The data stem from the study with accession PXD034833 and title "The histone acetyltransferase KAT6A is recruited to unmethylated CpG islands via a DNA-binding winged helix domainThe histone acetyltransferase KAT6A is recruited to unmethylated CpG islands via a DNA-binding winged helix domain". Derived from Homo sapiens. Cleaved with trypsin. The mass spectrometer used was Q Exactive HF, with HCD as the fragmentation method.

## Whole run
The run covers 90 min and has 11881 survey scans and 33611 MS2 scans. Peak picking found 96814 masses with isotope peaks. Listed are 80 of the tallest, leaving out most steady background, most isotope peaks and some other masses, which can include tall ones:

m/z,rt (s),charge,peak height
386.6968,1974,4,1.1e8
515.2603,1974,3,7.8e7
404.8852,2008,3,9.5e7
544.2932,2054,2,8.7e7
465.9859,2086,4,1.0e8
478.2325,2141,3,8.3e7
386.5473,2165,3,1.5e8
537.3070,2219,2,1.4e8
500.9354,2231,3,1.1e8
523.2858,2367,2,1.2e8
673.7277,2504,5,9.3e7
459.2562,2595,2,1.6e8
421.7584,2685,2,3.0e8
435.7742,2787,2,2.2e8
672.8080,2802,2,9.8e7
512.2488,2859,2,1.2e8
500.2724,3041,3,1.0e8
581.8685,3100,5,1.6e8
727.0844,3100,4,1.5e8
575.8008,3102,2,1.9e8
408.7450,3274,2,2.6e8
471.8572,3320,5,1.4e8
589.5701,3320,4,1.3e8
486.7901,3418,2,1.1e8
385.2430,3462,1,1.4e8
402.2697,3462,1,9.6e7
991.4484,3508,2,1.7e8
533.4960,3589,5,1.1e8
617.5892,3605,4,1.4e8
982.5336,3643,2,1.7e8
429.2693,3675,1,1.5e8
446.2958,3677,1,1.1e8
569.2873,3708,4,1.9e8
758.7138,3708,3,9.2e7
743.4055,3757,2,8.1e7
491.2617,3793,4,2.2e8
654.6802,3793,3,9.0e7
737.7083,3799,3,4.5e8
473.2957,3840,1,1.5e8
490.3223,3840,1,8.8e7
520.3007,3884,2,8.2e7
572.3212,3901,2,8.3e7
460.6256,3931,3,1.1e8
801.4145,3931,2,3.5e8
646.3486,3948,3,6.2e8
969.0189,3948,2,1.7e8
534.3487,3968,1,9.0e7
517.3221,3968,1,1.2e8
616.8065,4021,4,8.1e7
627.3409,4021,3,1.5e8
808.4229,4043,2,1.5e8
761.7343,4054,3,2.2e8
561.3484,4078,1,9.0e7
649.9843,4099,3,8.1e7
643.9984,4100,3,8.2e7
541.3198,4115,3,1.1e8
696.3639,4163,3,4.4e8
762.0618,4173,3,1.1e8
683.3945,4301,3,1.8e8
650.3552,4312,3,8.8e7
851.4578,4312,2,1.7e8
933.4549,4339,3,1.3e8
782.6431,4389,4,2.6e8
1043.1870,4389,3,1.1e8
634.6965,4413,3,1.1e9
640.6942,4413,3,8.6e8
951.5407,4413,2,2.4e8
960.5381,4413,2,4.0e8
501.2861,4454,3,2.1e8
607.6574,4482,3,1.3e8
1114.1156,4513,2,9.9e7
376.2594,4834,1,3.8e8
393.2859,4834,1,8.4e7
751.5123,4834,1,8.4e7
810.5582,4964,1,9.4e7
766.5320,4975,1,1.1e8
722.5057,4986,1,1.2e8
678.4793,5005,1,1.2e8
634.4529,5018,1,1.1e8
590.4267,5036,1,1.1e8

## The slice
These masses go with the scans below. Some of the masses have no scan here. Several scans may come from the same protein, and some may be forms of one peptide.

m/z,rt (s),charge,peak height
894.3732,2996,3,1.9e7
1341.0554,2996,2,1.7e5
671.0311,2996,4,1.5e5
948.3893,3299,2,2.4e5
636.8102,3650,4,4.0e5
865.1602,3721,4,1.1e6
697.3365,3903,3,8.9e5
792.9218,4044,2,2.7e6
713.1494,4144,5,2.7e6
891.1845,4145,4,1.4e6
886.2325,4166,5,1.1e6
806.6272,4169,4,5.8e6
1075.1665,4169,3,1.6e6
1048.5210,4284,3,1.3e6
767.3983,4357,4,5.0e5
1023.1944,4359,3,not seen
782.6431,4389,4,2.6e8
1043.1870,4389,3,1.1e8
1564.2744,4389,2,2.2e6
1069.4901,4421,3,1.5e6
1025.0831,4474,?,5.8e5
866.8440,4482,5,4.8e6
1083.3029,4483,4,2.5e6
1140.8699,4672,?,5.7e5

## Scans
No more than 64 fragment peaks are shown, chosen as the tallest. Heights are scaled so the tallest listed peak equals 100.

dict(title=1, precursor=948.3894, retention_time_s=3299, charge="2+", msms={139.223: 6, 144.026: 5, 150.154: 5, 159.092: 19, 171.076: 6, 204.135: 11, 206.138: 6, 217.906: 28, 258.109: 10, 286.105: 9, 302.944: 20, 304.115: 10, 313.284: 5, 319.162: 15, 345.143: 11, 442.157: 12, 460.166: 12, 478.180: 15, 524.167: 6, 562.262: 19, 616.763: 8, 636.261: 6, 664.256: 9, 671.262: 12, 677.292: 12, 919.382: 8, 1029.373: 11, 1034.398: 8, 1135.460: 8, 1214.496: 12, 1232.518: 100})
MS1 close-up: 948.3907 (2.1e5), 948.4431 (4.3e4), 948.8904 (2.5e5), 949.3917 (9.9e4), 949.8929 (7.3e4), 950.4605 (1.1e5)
Candidate sequences: {"SSTSDWPTDNQDGWDGK": "99%"}
Assigned peaks: 204.135 = y2 | 319.162 = y3 | 562.262 = y5 | 677.292 = y6 | 919.382 = y8 | 1135.460 = y10 | 1232.518 = y11 | 616.763 = y11²⁺ | 478.180 = b5 | 664.256 = b6 | 1214.496 = y11-H2O | 258.109 = b3-H2O | 345.143 = b4-H2O | 460.166 = b5-H2O | 636.261 = a6 | 286.105 = int(TSD-H2O) | 304.115 = int(TSD) | 671.262 = int(PTDNQD) | 159.092 = imm(W)

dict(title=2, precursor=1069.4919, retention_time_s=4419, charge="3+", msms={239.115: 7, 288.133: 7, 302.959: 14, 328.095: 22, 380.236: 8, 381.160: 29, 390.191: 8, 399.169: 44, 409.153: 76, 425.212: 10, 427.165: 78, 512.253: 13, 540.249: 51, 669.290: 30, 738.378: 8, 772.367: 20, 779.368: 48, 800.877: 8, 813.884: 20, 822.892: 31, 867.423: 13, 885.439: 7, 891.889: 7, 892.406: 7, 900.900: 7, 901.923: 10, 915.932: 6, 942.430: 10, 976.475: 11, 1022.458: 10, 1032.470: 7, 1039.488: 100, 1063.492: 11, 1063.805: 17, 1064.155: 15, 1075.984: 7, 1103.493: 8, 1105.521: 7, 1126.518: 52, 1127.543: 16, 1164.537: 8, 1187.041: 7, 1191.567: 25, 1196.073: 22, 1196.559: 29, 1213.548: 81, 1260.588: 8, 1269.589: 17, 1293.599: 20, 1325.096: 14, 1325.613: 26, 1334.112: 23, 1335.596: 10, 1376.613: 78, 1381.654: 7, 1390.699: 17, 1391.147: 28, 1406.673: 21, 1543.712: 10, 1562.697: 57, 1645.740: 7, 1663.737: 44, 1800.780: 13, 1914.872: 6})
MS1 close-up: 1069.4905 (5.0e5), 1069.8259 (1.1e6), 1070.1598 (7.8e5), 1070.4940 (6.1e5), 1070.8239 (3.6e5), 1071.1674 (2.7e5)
Candidate sequences: {"C[Pyro-carbamidomethyl]PSVIEFGKYEIHTWYSSPYPQEYSR": "70%"}
Assigned peaks: 425.212 = y3 | 779.368 = y6 | 390.191 = y6²⁺ | 942.430 = y7 | 1039.488 = y8 | 1126.518 = y9 | 1213.548 = y10 | 1376.613 = y11 | 1562.697 = y12 | 1663.737 = y13 | 1800.780 = y14 | 900.900 = y14²⁺ | 1103.493 = y17²⁺ | 1196.073 = y19²⁺ | 1269.589 = y20²⁺ | 1334.112 = y21²⁺ | 328.095 = b3 | 427.165 = b4 | 540.249 = b5 | 669.290 = b6 | 1164.537 = b10 | 1293.599 = b11 | 1406.673 = b12 | 1543.712 = b13 | 772.367 = b13²⁺ | 822.892 = b14²⁺ | 915.932 = b15²⁺ | 1022.458 = y8-NH3 | 1645.740 = y13-H2O | 891.889 = y14-H2O²⁺ | 1187.041 = y19-H2O²⁺ | 1260.588 = y20-H2O²⁺ | 1325.096 = y21-H2O²⁺ | 1325.613 = y21-NH3²⁺ | 1381.654 = y22-H2O²⁺ | 409.153 = b4-H2O | 813.884 = b14-H2O²⁺ | 1032.470 = b17-NH3²⁺ | 1075.984 = b18-NH3²⁺ | 399.169 = a4 | 512.253 = a5 | 1063.492 = p-H2O³⁺ | 1063.805 = p-NH3³⁺ | 239.115 = int(HT) | 288.133 = int(TW)

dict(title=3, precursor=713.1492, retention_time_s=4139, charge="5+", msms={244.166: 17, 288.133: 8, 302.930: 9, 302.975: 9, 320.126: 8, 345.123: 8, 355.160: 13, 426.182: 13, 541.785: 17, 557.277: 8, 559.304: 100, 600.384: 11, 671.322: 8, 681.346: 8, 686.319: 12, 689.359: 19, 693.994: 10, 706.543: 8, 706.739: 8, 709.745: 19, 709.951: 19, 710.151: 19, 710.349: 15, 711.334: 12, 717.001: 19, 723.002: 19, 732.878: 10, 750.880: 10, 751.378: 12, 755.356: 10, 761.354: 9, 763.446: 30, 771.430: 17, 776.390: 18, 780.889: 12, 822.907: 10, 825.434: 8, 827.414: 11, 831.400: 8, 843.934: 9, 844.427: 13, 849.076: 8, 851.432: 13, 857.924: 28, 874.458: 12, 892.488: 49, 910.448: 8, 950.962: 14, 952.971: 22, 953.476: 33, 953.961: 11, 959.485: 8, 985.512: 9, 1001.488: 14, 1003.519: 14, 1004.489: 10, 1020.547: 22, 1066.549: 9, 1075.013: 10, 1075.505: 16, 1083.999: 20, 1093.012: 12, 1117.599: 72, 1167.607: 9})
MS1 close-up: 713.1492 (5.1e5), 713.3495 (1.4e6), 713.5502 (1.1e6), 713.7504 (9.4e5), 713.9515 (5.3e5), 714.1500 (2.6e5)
Candidate sequences: {"C[Carbamidomethyl]PSVIEFGKYEIHTWYSSPYPQEYSRLPK": "99%"}
Assigned peaks: 244.166 = y2 | 600.384 = y5 | 763.446 = y6 | 892.488 = y7 | 1020.547 = y8 | 1117.599 = y9 | 559.304 = y9²⁺ | 689.359 = y11²⁺ | 732.878 = y12²⁺ | 776.390 = y13²⁺ | 857.924 = y14²⁺ | 950.962 = y15²⁺ | 1001.488 = y16²⁺ | 751.378 = y18³⁺ | 910.448 = y22³⁺ | 959.485 = y23³⁺ | 345.123 = b3 | 557.277 = b5 | 686.319 = b6 | 780.889 = b13²⁺ | 831.400 = b14²⁺ | 1093.012 = b18²⁺ | 761.354 = b19³⁺ | 1003.519 = y8-NH3 | 426.182 = b4-H2O | 1083.999 = b18-H2O²⁺ | 709.745 = p-NH3⁵⁺ | 288.133 = int(TW) | 355.160 = int(PQE) | 709.951 = p-NH3⁵⁺ M+1 | 710.151 = p-NH3⁵⁺ M+2 | 710.349 = p-NH3⁵⁺ M+3

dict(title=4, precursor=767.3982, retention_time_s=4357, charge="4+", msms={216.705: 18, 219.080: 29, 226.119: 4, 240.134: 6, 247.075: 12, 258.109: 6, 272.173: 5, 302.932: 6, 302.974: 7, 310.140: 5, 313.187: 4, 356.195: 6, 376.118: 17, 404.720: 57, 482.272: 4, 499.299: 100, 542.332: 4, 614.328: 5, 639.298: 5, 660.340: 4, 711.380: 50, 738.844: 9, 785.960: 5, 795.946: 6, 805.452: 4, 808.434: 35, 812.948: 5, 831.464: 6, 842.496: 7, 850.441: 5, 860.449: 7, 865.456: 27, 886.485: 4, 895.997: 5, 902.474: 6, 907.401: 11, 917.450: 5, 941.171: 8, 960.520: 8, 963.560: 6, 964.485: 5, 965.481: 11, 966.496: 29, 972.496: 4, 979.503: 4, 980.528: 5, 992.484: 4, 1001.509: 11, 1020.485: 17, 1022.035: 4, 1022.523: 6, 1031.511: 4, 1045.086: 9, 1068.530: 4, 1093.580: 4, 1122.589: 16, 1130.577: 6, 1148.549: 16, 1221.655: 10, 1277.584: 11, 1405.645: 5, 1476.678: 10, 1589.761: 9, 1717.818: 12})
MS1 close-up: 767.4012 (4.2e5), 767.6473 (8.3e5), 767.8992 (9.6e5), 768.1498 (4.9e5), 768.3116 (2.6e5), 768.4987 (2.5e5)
Candidate sequences: {"DMELFRDIQEQALQKVGVTGPPDPQVR": "99%"}
Assigned peaks: 499.299 = y4 | 614.328 = y5 | 711.380 = y6 | 356.195 = y6²⁺ | 808.434 = y7 | 404.720 = y7²⁺ | 865.456 = y8 | 966.496 = y9 | 1122.589 = y11 | 1221.655 = y12 | 795.946 = y15²⁺ | 831.464 = y16²⁺ | 247.075 = b2 | 376.118 = b3 | 907.401 = b7 | 1020.485 = b8 | 1148.549 = b9 | 1277.584 = b10 | 639.298 = b10²⁺ | 1405.645 = b11 | 1476.678 = b12 | 738.844 = b12²⁺ | 1589.761 = b13 | 1717.818 = b14 | 1001.509 = b17²⁺ | 482.272 = y4-NH3 | 886.485 = y17-H2O²⁺ | 964.485 = b16-NH3²⁺ | 219.080 = a2 | 992.484 = a8 | 226.119 = int(PQ) | 258.109 = int(QE) | 310.140 = int(PPD) | 313.187 = int(QAL)

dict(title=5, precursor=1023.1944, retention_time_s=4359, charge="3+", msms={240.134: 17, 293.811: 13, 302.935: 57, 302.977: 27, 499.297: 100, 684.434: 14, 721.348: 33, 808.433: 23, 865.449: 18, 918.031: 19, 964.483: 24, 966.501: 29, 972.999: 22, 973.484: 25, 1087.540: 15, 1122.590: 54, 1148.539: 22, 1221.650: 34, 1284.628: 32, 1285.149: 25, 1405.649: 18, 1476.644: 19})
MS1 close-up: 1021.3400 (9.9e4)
Candidate sequences: {"DMELFRDIQEQALQKVGVTGPPDPQVR via the M+1 peak": "90%"}
Assigned peaks: 499.297 = y4 | 808.433 = y7 | 865.449 = y8 | 966.501 = y9 | 1122.590 = y11 | 1221.650 = y12 | 1148.539 = b9 | 1405.649 = b11 | 972.999 = b16²⁺ | 1284.628 = b23²⁺ | 964.483 = b16-NH3²⁺

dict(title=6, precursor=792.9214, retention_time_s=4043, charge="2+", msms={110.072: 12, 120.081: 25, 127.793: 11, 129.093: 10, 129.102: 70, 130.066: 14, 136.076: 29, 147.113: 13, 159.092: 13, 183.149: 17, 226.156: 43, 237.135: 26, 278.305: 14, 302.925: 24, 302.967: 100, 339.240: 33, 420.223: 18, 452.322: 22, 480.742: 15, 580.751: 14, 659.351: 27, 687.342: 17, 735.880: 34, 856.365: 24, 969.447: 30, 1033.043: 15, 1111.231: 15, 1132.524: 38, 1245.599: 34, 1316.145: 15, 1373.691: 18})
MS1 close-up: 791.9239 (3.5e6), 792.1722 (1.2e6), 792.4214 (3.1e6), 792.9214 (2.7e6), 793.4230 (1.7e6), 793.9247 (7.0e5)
Candidate sequences: {"LPKLYLC[Carbamidomethyl]EFC[Carbamidomethyl]LK via the M+1 peak": "99%"}
Assigned peaks: 147.113 = y1 | 420.223 = y3 | 856.365 = y6 | 969.447 = y7 | 1132.524 = y8 | 1245.599 = y9 | 1373.691 = y10 | 687.342 = y10²⁺ | 735.880 = y11²⁺ | 339.240 = b3 | 452.322 = b4 | 129.102 = y1-H2O | 183.149 = a2 | 226.156 = int(PK) | 120.081 = imm(F) | 136.076 = imm(Y)

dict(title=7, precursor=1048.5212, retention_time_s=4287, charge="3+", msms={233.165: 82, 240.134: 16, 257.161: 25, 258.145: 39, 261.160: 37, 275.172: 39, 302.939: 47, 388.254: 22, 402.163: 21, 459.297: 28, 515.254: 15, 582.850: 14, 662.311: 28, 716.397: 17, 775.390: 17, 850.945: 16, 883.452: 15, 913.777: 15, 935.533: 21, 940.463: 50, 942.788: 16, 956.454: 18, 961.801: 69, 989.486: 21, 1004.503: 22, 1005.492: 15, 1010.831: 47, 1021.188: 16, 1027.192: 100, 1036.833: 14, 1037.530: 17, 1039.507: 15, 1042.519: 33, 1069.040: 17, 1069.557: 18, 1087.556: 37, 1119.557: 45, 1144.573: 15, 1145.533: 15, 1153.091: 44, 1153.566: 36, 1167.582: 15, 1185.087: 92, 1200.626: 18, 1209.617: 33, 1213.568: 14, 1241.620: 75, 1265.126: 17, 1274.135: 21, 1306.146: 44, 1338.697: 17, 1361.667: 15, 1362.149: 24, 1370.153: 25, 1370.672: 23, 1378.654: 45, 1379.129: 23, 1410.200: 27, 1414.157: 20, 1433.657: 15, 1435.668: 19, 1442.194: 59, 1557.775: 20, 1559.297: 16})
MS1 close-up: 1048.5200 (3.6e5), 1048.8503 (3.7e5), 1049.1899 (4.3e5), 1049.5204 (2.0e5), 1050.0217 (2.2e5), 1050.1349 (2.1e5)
Candidate sequences: {"LFGSQEIMTEKDM[Oxidation]ELFRDIQEQALQK": "99%"}
Assigned peaks: 275.172 = y2 | 388.254 = y3 | 459.297 = y4 | 716.397 = y6 | 940.463 = y15²⁺ | 1004.503 = y16²⁺ | 1069.040 = y17²⁺ | 1119.557 = y18²⁺ | 1185.087 = y19²⁺ | 1241.620 = y20²⁺ | 1306.146 = y21²⁺ | 1370.153 = y22²⁺ | 942.788 = y23³⁺ | 1442.194 = y24²⁺ | 961.801 = y24³⁺ | 1010.831 = y25³⁺ | 261.160 = b2 | 662.311 = b6 | 775.390 = b7 | 1378.654 = b23²⁺ | 257.161 = y2-H2O | 258.145 = y2-NH3 | 1087.556 = y18-CH4SO²⁺ | 1209.617 = y20-CH4SO²⁺ | 1274.135 = y21-CH4SO²⁺ | 1410.200 = y24-CH4SO²⁺ | 1433.657 = y24-NH3²⁺ | 515.254 = b5-H2O | 989.486 = b9-H2O | 1361.667 = b12-H2O | 233.165 = a2 | 1027.192 = p-CH4SO³⁺ | 1042.519 = p-H2O³⁺ | 402.163 = int(GSQE)

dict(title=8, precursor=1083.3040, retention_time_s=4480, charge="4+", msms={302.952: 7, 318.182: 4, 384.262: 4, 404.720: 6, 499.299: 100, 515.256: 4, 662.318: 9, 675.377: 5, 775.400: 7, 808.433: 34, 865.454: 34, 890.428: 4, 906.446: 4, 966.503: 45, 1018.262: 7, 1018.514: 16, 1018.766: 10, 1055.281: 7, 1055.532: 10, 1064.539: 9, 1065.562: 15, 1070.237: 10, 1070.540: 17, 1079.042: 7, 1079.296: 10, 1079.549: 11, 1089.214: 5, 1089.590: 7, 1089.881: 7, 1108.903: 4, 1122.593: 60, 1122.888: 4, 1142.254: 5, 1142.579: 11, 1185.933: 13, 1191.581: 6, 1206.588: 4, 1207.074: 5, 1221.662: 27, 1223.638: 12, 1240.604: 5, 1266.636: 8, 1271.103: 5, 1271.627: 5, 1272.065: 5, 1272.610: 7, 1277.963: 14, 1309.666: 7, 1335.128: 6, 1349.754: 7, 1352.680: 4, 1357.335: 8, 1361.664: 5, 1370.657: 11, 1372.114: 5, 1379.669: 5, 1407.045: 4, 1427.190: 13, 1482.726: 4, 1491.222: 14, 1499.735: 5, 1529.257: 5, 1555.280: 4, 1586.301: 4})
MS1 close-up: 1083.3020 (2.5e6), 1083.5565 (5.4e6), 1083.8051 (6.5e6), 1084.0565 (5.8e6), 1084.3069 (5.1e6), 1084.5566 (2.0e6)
Compared with scan 4, this peptide measures about 1263.62 Da heavier. Shared peaks include that scan's y4, y7, y7²⁺, y8, y9, y11 and y12. Shifted by that mass, divided by the ion's charge: scan 4's b10²⁺ to 1271.103 (b21²⁺ here), b12²⁺ to 1370.657 (b23²⁺ here).
Candidate sequences: {"LFGSQEIMTEKDMELFRDIQEQALQKVGVTGPPDPQVR": "99%"}
Assigned peaks: 499.299 = y4 | 808.433 = y7 | 404.720 = y7²⁺ | 865.454 = y8 | 966.503 = y9 | 1065.562 = y10 | 1122.593 = y11 | 1221.662 = y12 | 1349.754 = y13 | 675.377 = y13²⁺ | 1142.254 = y30³⁺ | 1185.933 = y31³⁺ | 1223.638 = y32³⁺ | 1266.636 = y33³⁺ | 1357.335 = y36³⁺ | 1018.262 = y36⁴⁺ | 318.182 = b3 | 662.318 = b6 | 775.400 = b7 | 906.446 = b8 | 1379.669 = b12 | 1206.588 = b20²⁺ | 1271.103 = b21²⁺ | 1335.128 = b22²⁺ | 890.428 = b22³⁺ | 1370.657 = b23²⁺ | 1427.190 = b24²⁺ | 1491.222 = b25²⁺ | 1555.280 = b26²⁺ | 1089.214 = b28³⁺ | 1277.963 = b34³⁺ | 515.256 = b5-H2O | 1361.664 = b12-H2O | 1482.726 = b25-NH3²⁺ | 1079.042 = p-NH3⁴⁺ | 384.262 = int(KVGV) | 1018.514 = y36⁴⁺ M+1 | 1018.766 = y36⁴⁺ M+2 | 1079.296 = p-NH3⁴⁺ M+1 | 1079.549 = p-NH3⁴⁺ M+2 | 1142.579 = y30³⁺ M+1

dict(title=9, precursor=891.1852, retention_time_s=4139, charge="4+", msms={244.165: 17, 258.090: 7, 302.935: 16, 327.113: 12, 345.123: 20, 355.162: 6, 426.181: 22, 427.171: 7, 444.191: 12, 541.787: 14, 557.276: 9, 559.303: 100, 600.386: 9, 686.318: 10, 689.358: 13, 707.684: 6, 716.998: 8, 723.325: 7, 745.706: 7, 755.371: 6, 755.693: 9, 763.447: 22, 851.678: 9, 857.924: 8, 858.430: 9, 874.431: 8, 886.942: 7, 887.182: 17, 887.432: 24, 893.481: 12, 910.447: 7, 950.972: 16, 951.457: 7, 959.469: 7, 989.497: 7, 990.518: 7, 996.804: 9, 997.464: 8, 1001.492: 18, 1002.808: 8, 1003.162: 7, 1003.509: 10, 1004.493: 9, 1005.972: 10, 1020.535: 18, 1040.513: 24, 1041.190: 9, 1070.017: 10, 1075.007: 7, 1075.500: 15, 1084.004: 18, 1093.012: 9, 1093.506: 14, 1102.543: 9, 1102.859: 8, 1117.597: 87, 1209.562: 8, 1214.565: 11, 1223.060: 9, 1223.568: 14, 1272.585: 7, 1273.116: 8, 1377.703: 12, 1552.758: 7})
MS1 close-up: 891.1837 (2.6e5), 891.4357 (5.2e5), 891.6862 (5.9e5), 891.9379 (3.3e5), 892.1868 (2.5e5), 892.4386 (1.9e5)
The same neutral mass as scan 3, at another charge and at about the same time. The peaks in common include that scan's y9, y9²⁺, y11²⁺, y14²⁺, y15²⁺, y16²⁺, y22³⁺ and y23³⁺.
Candidate sequences: {"C[Carbamidomethyl]PSVIEFGKYEIHTWYSSPYPQEYSRLPK": "99%"}
Assigned peaks: 244.165 = y2 | 600.386 = y5 | 763.447 = y6 | 1020.535 = y8 | 1117.597 = y9 | 559.303 = y9²⁺ | 1377.703 = y11 | 689.358 = y11²⁺ | 857.924 = y14²⁺ | 950.972 = y15²⁺ | 1001.492 = y16²⁺ | 1070.017 = y17²⁺ | 910.447 = y22³⁺ | 959.469 = y23³⁺ | 258.090 = b2 | 345.123 = b3 | 444.191 = b4 | 557.276 = b5 | 686.318 = b6 | 1005.972 = b16²⁺ | 1093.012 = b18²⁺ | 1223.060 = b20²⁺ | 1003.509 = y8-NH3 | 327.113 = b3-H2O | 426.181 = b4-H2O | 997.464 = b16-NH3²⁺ | 1084.004 = b18-H2O²⁺ | 1214.565 = b20-NH3²⁺ | 355.162 = int(PQE) | 858.430 = y14²⁺ M+1 | 1093.506 = b18²⁺ M+1 | 1223.568 = b20²⁺ M+1

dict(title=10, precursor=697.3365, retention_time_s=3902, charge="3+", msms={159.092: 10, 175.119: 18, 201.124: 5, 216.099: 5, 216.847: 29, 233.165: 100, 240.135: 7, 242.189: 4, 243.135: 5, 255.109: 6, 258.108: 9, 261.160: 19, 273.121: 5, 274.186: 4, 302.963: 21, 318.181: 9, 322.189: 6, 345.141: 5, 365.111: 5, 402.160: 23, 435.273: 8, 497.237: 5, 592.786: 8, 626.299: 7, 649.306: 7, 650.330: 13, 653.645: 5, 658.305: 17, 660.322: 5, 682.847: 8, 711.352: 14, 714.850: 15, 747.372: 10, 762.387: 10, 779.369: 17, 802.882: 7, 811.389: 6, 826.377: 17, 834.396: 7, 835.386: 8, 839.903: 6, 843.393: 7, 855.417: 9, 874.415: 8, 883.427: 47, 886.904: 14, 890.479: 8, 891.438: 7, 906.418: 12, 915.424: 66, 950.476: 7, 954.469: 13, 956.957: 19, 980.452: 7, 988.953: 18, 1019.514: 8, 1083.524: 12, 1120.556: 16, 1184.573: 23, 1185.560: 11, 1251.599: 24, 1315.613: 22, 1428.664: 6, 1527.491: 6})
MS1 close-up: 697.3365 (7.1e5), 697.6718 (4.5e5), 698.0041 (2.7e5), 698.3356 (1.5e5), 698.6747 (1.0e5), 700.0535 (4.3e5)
Compared with scan 7, this peptide measures about 1053.55 Da lighter. The peaks in common include that scan's b2. Shifted by that mass, divided by the ion's charge: scan 7's y18²⁺ to 592.786 (y9²⁺ here), y19²⁺ to 658.305 (y10²⁺ here), y20²⁺ to 714.850 (y11²⁺ here), y21²⁺ to 779.369 (y12²⁺ here), y22²⁺ to 843.393 (y13²⁺ here).
Candidate sequences: {"LFGSQEIMTEKDM[Oxidation]ELFR": "99%"}
Assigned peaks: 175.119 = y1 | 322.189 = y2 | 435.273 = y3 | 711.352 = y5 | 826.377 = y6 | 954.469 = y7 | 1083.524 = y8 | 1184.573 = y9 | 592.786 = y9²⁺ | 1315.613 = y10 | 658.305 = y10²⁺ | 1428.664 = y11 | 714.850 = y11²⁺ | 779.369 = y12²⁺ | 843.393 = y13²⁺ | 886.904 = y14²⁺ | 915.424 = y15²⁺ | 988.953 = y16²⁺ | 261.160 = b2 | 318.181 = b3 | 890.479 = y7-CH4SO | 1019.514 = y8-CH4SO | 1251.599 = y10-CH4SO | 649.306 = y10-H2O²⁺ | 682.847 = y11-CH4SO²⁺ | 747.372 = y12-CH4SO²⁺ | 834.396 = y13-H2O²⁺ | 883.427 = y15-CH4SO²⁺ | 906.418 = y15-H2O²⁺ | 956.957 = y16-CH4SO²⁺ | 980.452 = y16-NH3²⁺ | 233.165 = a2 | 216.099 = int(SQ) | 243.135 = int(EI) | 255.109 = int(GSQ-H2O) | 258.108 = int(QE) | 273.121 = int(GSQ) | 345.141 = int(SQE) | 402.160 = int(GSQE)

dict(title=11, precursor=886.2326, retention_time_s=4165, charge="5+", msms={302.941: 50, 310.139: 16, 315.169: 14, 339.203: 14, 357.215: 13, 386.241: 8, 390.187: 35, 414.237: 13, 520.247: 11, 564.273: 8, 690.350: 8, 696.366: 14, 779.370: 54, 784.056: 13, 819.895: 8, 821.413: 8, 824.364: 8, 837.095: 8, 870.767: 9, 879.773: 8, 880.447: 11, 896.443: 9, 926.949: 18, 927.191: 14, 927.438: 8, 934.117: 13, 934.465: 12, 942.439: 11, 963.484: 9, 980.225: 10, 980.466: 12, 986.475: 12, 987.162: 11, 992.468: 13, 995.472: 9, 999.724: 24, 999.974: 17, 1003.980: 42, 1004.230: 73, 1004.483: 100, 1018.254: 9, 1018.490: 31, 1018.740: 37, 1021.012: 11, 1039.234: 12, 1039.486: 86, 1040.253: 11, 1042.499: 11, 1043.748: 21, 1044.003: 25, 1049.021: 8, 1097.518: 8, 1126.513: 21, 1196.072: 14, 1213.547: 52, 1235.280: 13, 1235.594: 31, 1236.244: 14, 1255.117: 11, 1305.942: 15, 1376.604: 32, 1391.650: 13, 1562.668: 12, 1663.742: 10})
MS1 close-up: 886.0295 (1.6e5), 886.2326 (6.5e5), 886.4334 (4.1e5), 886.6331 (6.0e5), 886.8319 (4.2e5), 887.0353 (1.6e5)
Candidate sequences: {"VGVTGPPDPQVRC[Carbamidomethyl]PSVIEFGKYEIHTWYSSPYPQEYSR via the M+1 peak": "90%"}
Assigned peaks: 779.370 = y6 | 390.187 = y6²⁺ | 942.439 = y7 | 1039.486 = y8 | 520.247 = y8²⁺ | 1126.513 = y9 | 1213.547 = y10 | 1376.604 = y11 | 1562.668 = y12 | 1663.742 = y13 | 1196.072 = y19²⁺ | 927.438 = y22³⁺ | 1235.280 = y30³⁺ | 1305.942 = y32³⁺ | 357.215 = b4 | 414.237 = b5 | 880.447 = b17²⁺ | 339.203 = b4-H2O | 386.241 = a5 | 310.139 = int(PPD) | 315.169 = int(GVTG)

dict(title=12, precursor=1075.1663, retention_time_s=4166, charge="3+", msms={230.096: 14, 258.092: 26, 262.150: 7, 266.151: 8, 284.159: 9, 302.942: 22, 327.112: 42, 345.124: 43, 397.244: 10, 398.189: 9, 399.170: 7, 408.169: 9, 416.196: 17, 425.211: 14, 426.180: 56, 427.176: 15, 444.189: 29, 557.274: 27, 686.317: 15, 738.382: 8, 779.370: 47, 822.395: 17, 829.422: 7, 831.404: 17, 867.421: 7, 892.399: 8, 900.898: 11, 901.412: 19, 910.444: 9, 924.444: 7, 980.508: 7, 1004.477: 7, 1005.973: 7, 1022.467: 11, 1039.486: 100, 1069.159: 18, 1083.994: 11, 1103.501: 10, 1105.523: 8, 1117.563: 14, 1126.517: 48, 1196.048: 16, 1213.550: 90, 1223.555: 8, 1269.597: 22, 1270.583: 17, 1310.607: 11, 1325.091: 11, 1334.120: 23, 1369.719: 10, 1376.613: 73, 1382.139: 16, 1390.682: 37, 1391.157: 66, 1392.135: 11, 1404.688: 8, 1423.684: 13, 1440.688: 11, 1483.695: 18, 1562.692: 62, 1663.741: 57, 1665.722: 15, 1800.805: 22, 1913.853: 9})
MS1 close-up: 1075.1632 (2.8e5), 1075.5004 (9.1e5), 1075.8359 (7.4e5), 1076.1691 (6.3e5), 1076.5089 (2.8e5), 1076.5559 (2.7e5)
Against scan 3, this peptide measures about 338.23 Da lighter. Shared peaks include that scan's b3, b5, b6 and b14²⁺. Shifted by that mass: scan 3's y5 to 262.150 (y2 here), y6 to 425.211 (y3 here), y9 to 779.370 (y6 here).
Candidate sequences: {"C[Carbamidomethyl]PSVIEFGKYEIHTWYSSPYPQEYSR": "99%"}
Assigned peaks: 262.150 = y2 | 425.211 = y3 | 779.370 = y6 | 1039.486 = y8 | 1126.517 = y9 | 1213.550 = y10 | 1376.613 = y11 | 1562.692 = y12 | 1663.741 = y13 | 1800.805 = y14 | 900.898 = y14²⁺ | 1913.853 = y15 | 1103.501 = y17²⁺ | 1196.048 = y19²⁺ | 1269.597 = y20²⁺ | 1334.120 = y21²⁺ | 1483.695 = y24²⁺ | 258.092 = b2 | 345.124 = b3 | 444.189 = b4 | 557.274 = b5 | 686.317 = b6 | 1310.607 = b11 | 1423.684 = b12 | 831.404 = b14²⁺ | 924.444 = b15²⁺ | 1005.973 = b16²⁺ | 1022.467 = y8-NH3 | 892.399 = y14-NH3²⁺ | 1325.091 = y21-H2O²⁺ | 1382.139 = y22-NH3²⁺ | 327.112 = b3-H2O | 426.180 = b4-H2O | 822.395 = b14-H2O²⁺ | 1083.994 = b18-H2O²⁺ | 1391.157 = b23-H2O²⁺ | 230.096 = a2 | 416.196 = a4 | 1069.159 = p-H2O³⁺ | 266.151 = int(PSV-H2O) | 284.159 = int(PSV) | 397.244 = int(PSVI)

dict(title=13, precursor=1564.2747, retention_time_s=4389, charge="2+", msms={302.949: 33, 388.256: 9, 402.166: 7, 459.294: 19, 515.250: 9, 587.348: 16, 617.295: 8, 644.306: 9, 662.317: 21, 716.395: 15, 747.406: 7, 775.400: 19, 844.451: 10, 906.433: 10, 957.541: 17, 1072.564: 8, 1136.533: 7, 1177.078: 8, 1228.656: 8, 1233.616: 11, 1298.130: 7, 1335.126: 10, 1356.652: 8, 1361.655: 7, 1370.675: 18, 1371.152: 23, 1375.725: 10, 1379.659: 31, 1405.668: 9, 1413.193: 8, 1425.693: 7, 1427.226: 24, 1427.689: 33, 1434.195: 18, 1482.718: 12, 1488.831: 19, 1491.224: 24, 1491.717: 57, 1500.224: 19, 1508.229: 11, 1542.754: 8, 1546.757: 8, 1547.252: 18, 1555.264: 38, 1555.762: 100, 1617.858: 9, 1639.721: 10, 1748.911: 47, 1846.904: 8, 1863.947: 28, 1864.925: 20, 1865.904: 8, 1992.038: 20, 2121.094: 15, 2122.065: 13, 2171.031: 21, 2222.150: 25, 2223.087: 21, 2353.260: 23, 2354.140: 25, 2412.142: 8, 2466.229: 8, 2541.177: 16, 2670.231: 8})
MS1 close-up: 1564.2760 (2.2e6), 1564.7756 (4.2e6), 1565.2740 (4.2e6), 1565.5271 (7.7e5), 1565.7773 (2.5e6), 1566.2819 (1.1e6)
Against scan 7, the neutral mass is about 16.01 Da lighter. Recurring here: that scan's b6, b7, y3, y4 and y6. Shifted by that mass, divided by the ion's charge: scan 7's b23²⁺ to 1370.675, y19²⁺ to 1177.078, y20²⁺ to 1233.616, y21²⁺ to 1298.130, y24²⁺ to 1434.195.
Candidate sequences: {"LFGSQEIMTEKDMELFRDIQEQALQK": "99%"}
Assigned peaks: 388.256 = y3 | 459.294 = y4 | 587.348 = y5 | 716.395 = y6 | 844.451 = y7 | 957.541 = y8 | 1072.564 = y9 | 1228.656 = y10 | 1375.725 = y11 | 1488.831 = y12 | 1617.858 = y13 | 1748.911 = y14 | 1863.947 = y15 | 1992.038 = y16 | 2121.094 = y17 | 2222.150 = y18 | 1177.078 = y19²⁺ | 2466.229 = y20 | 1233.616 = y20²⁺ | 1298.130 = y21²⁺ | 1405.668 = y23²⁺ | 1434.195 = y24²⁺ | 662.317 = b6 | 775.400 = b7 | 906.433 = b8 | 1136.533 = b10 | 1379.659 = b12 | 1639.721 = b14 | 2171.031 = b18 | 2412.142 = b20 | 2541.177 = b21 | 1335.126 = b22²⁺ | 1370.675 = b23²⁺ | 1491.224 = b25²⁺ | 1846.904 = y15-NH3 | 1425.693 = y24-NH3²⁺ | 644.306 = b6-H2O | 1361.655 = b12-H2O | 1482.718 = b25-NH3²⁺ | 747.406 = a7 | 1555.264 = p-H2O²⁺ | 1555.762 = p-NH3²⁺ | 1491.717 = b25²⁺ M+1

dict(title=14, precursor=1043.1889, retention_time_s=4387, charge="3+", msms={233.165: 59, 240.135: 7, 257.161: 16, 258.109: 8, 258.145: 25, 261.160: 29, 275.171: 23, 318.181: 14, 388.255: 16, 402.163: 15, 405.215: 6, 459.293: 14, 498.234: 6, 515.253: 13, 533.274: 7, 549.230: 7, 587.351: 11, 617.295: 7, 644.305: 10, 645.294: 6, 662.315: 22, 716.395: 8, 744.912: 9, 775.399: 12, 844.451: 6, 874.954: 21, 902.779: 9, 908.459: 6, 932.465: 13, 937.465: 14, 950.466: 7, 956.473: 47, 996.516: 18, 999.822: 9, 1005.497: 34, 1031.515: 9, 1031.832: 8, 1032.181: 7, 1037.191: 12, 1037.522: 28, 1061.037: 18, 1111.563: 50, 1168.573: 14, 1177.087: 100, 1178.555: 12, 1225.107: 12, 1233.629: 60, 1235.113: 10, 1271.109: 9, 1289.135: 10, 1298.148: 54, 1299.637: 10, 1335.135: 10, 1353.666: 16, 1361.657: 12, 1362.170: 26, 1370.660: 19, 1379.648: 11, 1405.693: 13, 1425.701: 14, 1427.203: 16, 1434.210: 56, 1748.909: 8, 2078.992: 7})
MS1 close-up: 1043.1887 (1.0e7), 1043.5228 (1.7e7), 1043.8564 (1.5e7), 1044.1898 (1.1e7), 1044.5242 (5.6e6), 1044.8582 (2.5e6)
The same neutral mass as scan 13, in a different charge state and at about the same time. Shared peaks include scan 13's y6, y7, y14, y19²⁺, y20²⁺, y21²⁺, y23²⁺ and y24²⁺.
Candidate sequences: {"LFGSQEIMTEKDMELFRDIQEQALQK": "99%"}
Assigned peaks: 275.171 = y2 | 388.255 = y3 | 459.293 = y4 | 587.351 = y5 | 716.395 = y6 | 844.451 = y7 | 744.912 = y12²⁺ | 1748.909 = y14 | 874.954 = y14²⁺ | 932.465 = y15²⁺ | 996.516 = y16²⁺ | 1061.037 = y17²⁺ | 1111.563 = y18²⁺ | 1177.087 = y19²⁺ | 1233.629 = y20²⁺ | 1298.148 = y21²⁺ | 1362.170 = y22²⁺ | 1405.693 = y23²⁺ | 937.465 = y23³⁺ | 1434.210 = y24²⁺ | 956.473 = y24³⁺ | 1005.497 = y25³⁺ | 261.160 = b2 | 318.181 = b3 | 405.215 = b4 | 533.274 = b5 | 662.315 = b6 | 775.399 = b7 | 1379.648 = b12 | 1271.109 = b21²⁺ | 1335.135 = b22²⁺ | 1370.660 = b23²⁺ | 1427.203 = b24²⁺ | 257.161 = y2-H2O | 258.145 = y2-NH3 | 1168.573 = y19-NH3²⁺ | 1225.107 = y20-NH3²⁺ | 1289.135 = y21-H2O²⁺ | 1353.666 = y22-NH3²⁺ | 1425.701 = y24-NH3²⁺ | 644.305 = b6-H2O | 645.294 = b6-NH3 | 1361.657 = b12-H2O | 233.165 = a2 | 1037.191 = p-H2O³⁺ | 1037.522 = p-NH3³⁺ | 258.109 = int(QE) | 402.163 = int(GSQE)

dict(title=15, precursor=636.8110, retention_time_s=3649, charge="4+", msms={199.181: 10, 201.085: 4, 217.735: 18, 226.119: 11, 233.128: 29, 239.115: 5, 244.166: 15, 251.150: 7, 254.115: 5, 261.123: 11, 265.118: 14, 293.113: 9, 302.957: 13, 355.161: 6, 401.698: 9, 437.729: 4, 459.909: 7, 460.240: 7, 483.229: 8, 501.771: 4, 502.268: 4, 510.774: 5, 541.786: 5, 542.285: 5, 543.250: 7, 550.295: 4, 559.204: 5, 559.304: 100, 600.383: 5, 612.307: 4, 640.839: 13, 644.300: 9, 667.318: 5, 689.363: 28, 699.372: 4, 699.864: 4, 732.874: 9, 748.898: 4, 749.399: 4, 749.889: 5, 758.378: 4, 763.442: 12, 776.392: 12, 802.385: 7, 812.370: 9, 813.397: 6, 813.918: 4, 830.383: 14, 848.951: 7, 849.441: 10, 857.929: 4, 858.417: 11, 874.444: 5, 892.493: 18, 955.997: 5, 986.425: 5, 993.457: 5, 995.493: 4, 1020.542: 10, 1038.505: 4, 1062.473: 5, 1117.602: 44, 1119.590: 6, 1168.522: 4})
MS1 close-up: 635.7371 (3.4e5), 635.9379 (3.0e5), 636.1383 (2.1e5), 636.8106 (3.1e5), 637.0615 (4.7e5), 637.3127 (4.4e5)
Relative to scan 3, the neutral mass is about 1017.49 Da lighter. Shared peaks include scan 3's y7, y8, y9, y9²⁺, y11²⁺, y12²⁺, y13²⁺ and y14²⁺.
Candidate sequences: {"YEIHTWYSSPYPQEYSRLPK": "99%"}
Assigned peaks: 244.166 = y2 | 600.383 = y5 | 763.442 = y6 | 892.493 = y7 | 1020.542 = y8 | 510.774 = y8²⁺ | 1117.602 = y9 | 559.304 = y9²⁺ | 640.839 = y10²⁺ | 689.363 = y11²⁺ | 459.909 = y11³⁺ | 732.874 = y12²⁺ | 776.392 = y13²⁺ | 857.929 = y14²⁺ | 293.113 = b2 | 543.250 = b4 | 644.300 = b5 | 830.383 = b6 | 993.457 = b7 | 501.771 = y8-H2O²⁺ | 502.268 = y8-NH3²⁺ | 550.295 = y9-H2O²⁺ | 812.370 = b6-H2O | 1062.473 = b8-H2O | 265.118 = a2 | 802.385 = a6 | 226.119 = int(PQ) | 233.128 = int(PY-CO) | 239.115 = int(HT) | 251.150 = int(IH) | 261.123 = int(PY) | 355.161 = int(PQE) | 460.240 = y11³⁺ M+1

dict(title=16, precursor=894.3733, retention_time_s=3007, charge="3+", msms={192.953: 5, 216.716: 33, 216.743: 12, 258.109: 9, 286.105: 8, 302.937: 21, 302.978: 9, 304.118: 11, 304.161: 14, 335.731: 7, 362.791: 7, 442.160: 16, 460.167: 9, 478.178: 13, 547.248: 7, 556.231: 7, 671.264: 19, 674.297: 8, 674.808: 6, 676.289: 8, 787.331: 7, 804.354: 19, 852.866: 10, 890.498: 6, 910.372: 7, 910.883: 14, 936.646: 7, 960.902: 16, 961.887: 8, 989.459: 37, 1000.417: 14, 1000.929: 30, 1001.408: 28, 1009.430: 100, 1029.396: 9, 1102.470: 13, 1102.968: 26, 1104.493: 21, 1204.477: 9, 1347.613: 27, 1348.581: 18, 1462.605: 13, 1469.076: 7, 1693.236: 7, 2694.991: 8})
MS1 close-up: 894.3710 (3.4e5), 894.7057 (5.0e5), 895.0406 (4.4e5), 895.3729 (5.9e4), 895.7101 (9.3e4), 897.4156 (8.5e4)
Relative to scan 1, this peptide measures about 785.33 Da heavier. Recurring here: scan 1's b5. Shifted by that mass, divided by the ion's charge: that scan's y2 to 989.459 (y8 here), y3 to 1104.493 (y9 here), y6 to 1462.605 (y12 here), y11²⁺ to 1009.430 (y17²⁺ here).
Candidate sequences: {"SSTSDWPTDNQDGWDGKQENEER": "99%"}
Assigned peaks: 304.161 = y2 | 547.248 = y4 | 676.289 = y5 | 804.354 = y6 | 989.459 = y8 | 1104.493 = y9 | 674.297 = y11²⁺ | 1462.605 = y12 | 852.866 = y14²⁺ | 910.372 = y15²⁺ | 960.902 = y16²⁺ | 1009.430 = y17²⁺ | 1102.470 = y18²⁺ | 478.178 = b5 | 787.331 = y6-NH3 | 1000.417 = y17-H2O²⁺ | 258.109 = b3-H2O | 460.167 = b5-H2O | 671.264 = int(PTDNQD) | 1102.968 = y18²⁺ M+1

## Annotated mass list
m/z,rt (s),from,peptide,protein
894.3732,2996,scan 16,SSTSDWPTDNQDGWDGKQENEER,KAT6A
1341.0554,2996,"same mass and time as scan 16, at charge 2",SSTSDWPTDNQDGWDGKQENEER,KAT6A
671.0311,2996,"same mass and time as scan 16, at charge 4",SSTSDWPTDNQDGWDGKQENEER,KAT6A
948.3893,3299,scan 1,SSTSDWPTDNQDGWDGK,KAT6A
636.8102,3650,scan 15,YEIHTWYSSPYPQEYSRLPK,KAT6A
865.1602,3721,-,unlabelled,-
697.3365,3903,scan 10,LFGSQEIMTEKDM[Oxidation]ELFR,KAT6A
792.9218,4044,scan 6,LPKLYLC[Carbamidomethyl]EFC[Carbamidomethyl]LK via the M+1 peak,KAT6A (or a close relative)
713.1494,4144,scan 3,C[Carbamidomethyl]PSVIEFGKYEIHTWYSSPYPQEYSRLPK,KAT6A
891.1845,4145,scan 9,C[Carbamidomethyl]PSVIEFGKYEIHTWYSSPYPQEYSRLPK,KAT6A
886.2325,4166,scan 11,VGVTGPPDPQVRC[Carbamidomethyl]PSVIEFGKYEIHTWYSSPYPQEYSR via the M+1 peak,KAT6A
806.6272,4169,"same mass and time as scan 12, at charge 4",C[Carbamidomethyl]PSVIEFGKYEIHTWYSSPYPQEYSR,KAT6A
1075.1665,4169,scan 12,C[Carbamidomethyl]PSVIEFGKYEIHTWYSSPYPQEYSR,KAT6A
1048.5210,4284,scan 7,LFGSQEIMTEKDM[Oxidation]ELFRDIQEQALQK,KAT6A
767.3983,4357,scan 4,DMELFRDIQEQALQKVGVTGPPDPQVR,KAT6A
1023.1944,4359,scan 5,DMELFRDIQEQALQKVGVTGPPDPQVR via the M+1 peak,KAT6A
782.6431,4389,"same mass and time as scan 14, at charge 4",LFGSQEIMTEKDMELFRDIQEQALQK,KAT6A
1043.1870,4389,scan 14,LFGSQEIMTEKDMELFRDIQEQALQK,KAT6A
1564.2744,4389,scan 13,LFGSQEIMTEKDMELFRDIQEQALQK,KAT6A
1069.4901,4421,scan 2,C[Pyro-carbamidomethyl]PSVIEFGKYEIHTWYSSPYPQEYSR (uncertain),"KAT6A, if the peptide is right"
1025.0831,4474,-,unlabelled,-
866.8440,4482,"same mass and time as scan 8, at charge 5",LFGSQEIMTEKDMELFRDIQEQALQKVGVTGPPDPQVR,KAT6A
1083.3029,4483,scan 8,LFGSQEIMTEKDMELFRDIQEQALQKVGVTGPPDPQVR,KAT6A
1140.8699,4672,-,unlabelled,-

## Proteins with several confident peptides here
- Scans 1, 3, 4, 5, 6, 7, 8, 9, 10, 11, 12, 13, 14, 15 and 16: 11 peptides of Histone acetyltransferase KAT6A (KAT6A, Q92794). These scans cover residues 447-545 of its 2004 residues. 1 of the peptides could also come from a close relative. Scan 2 may belong here too.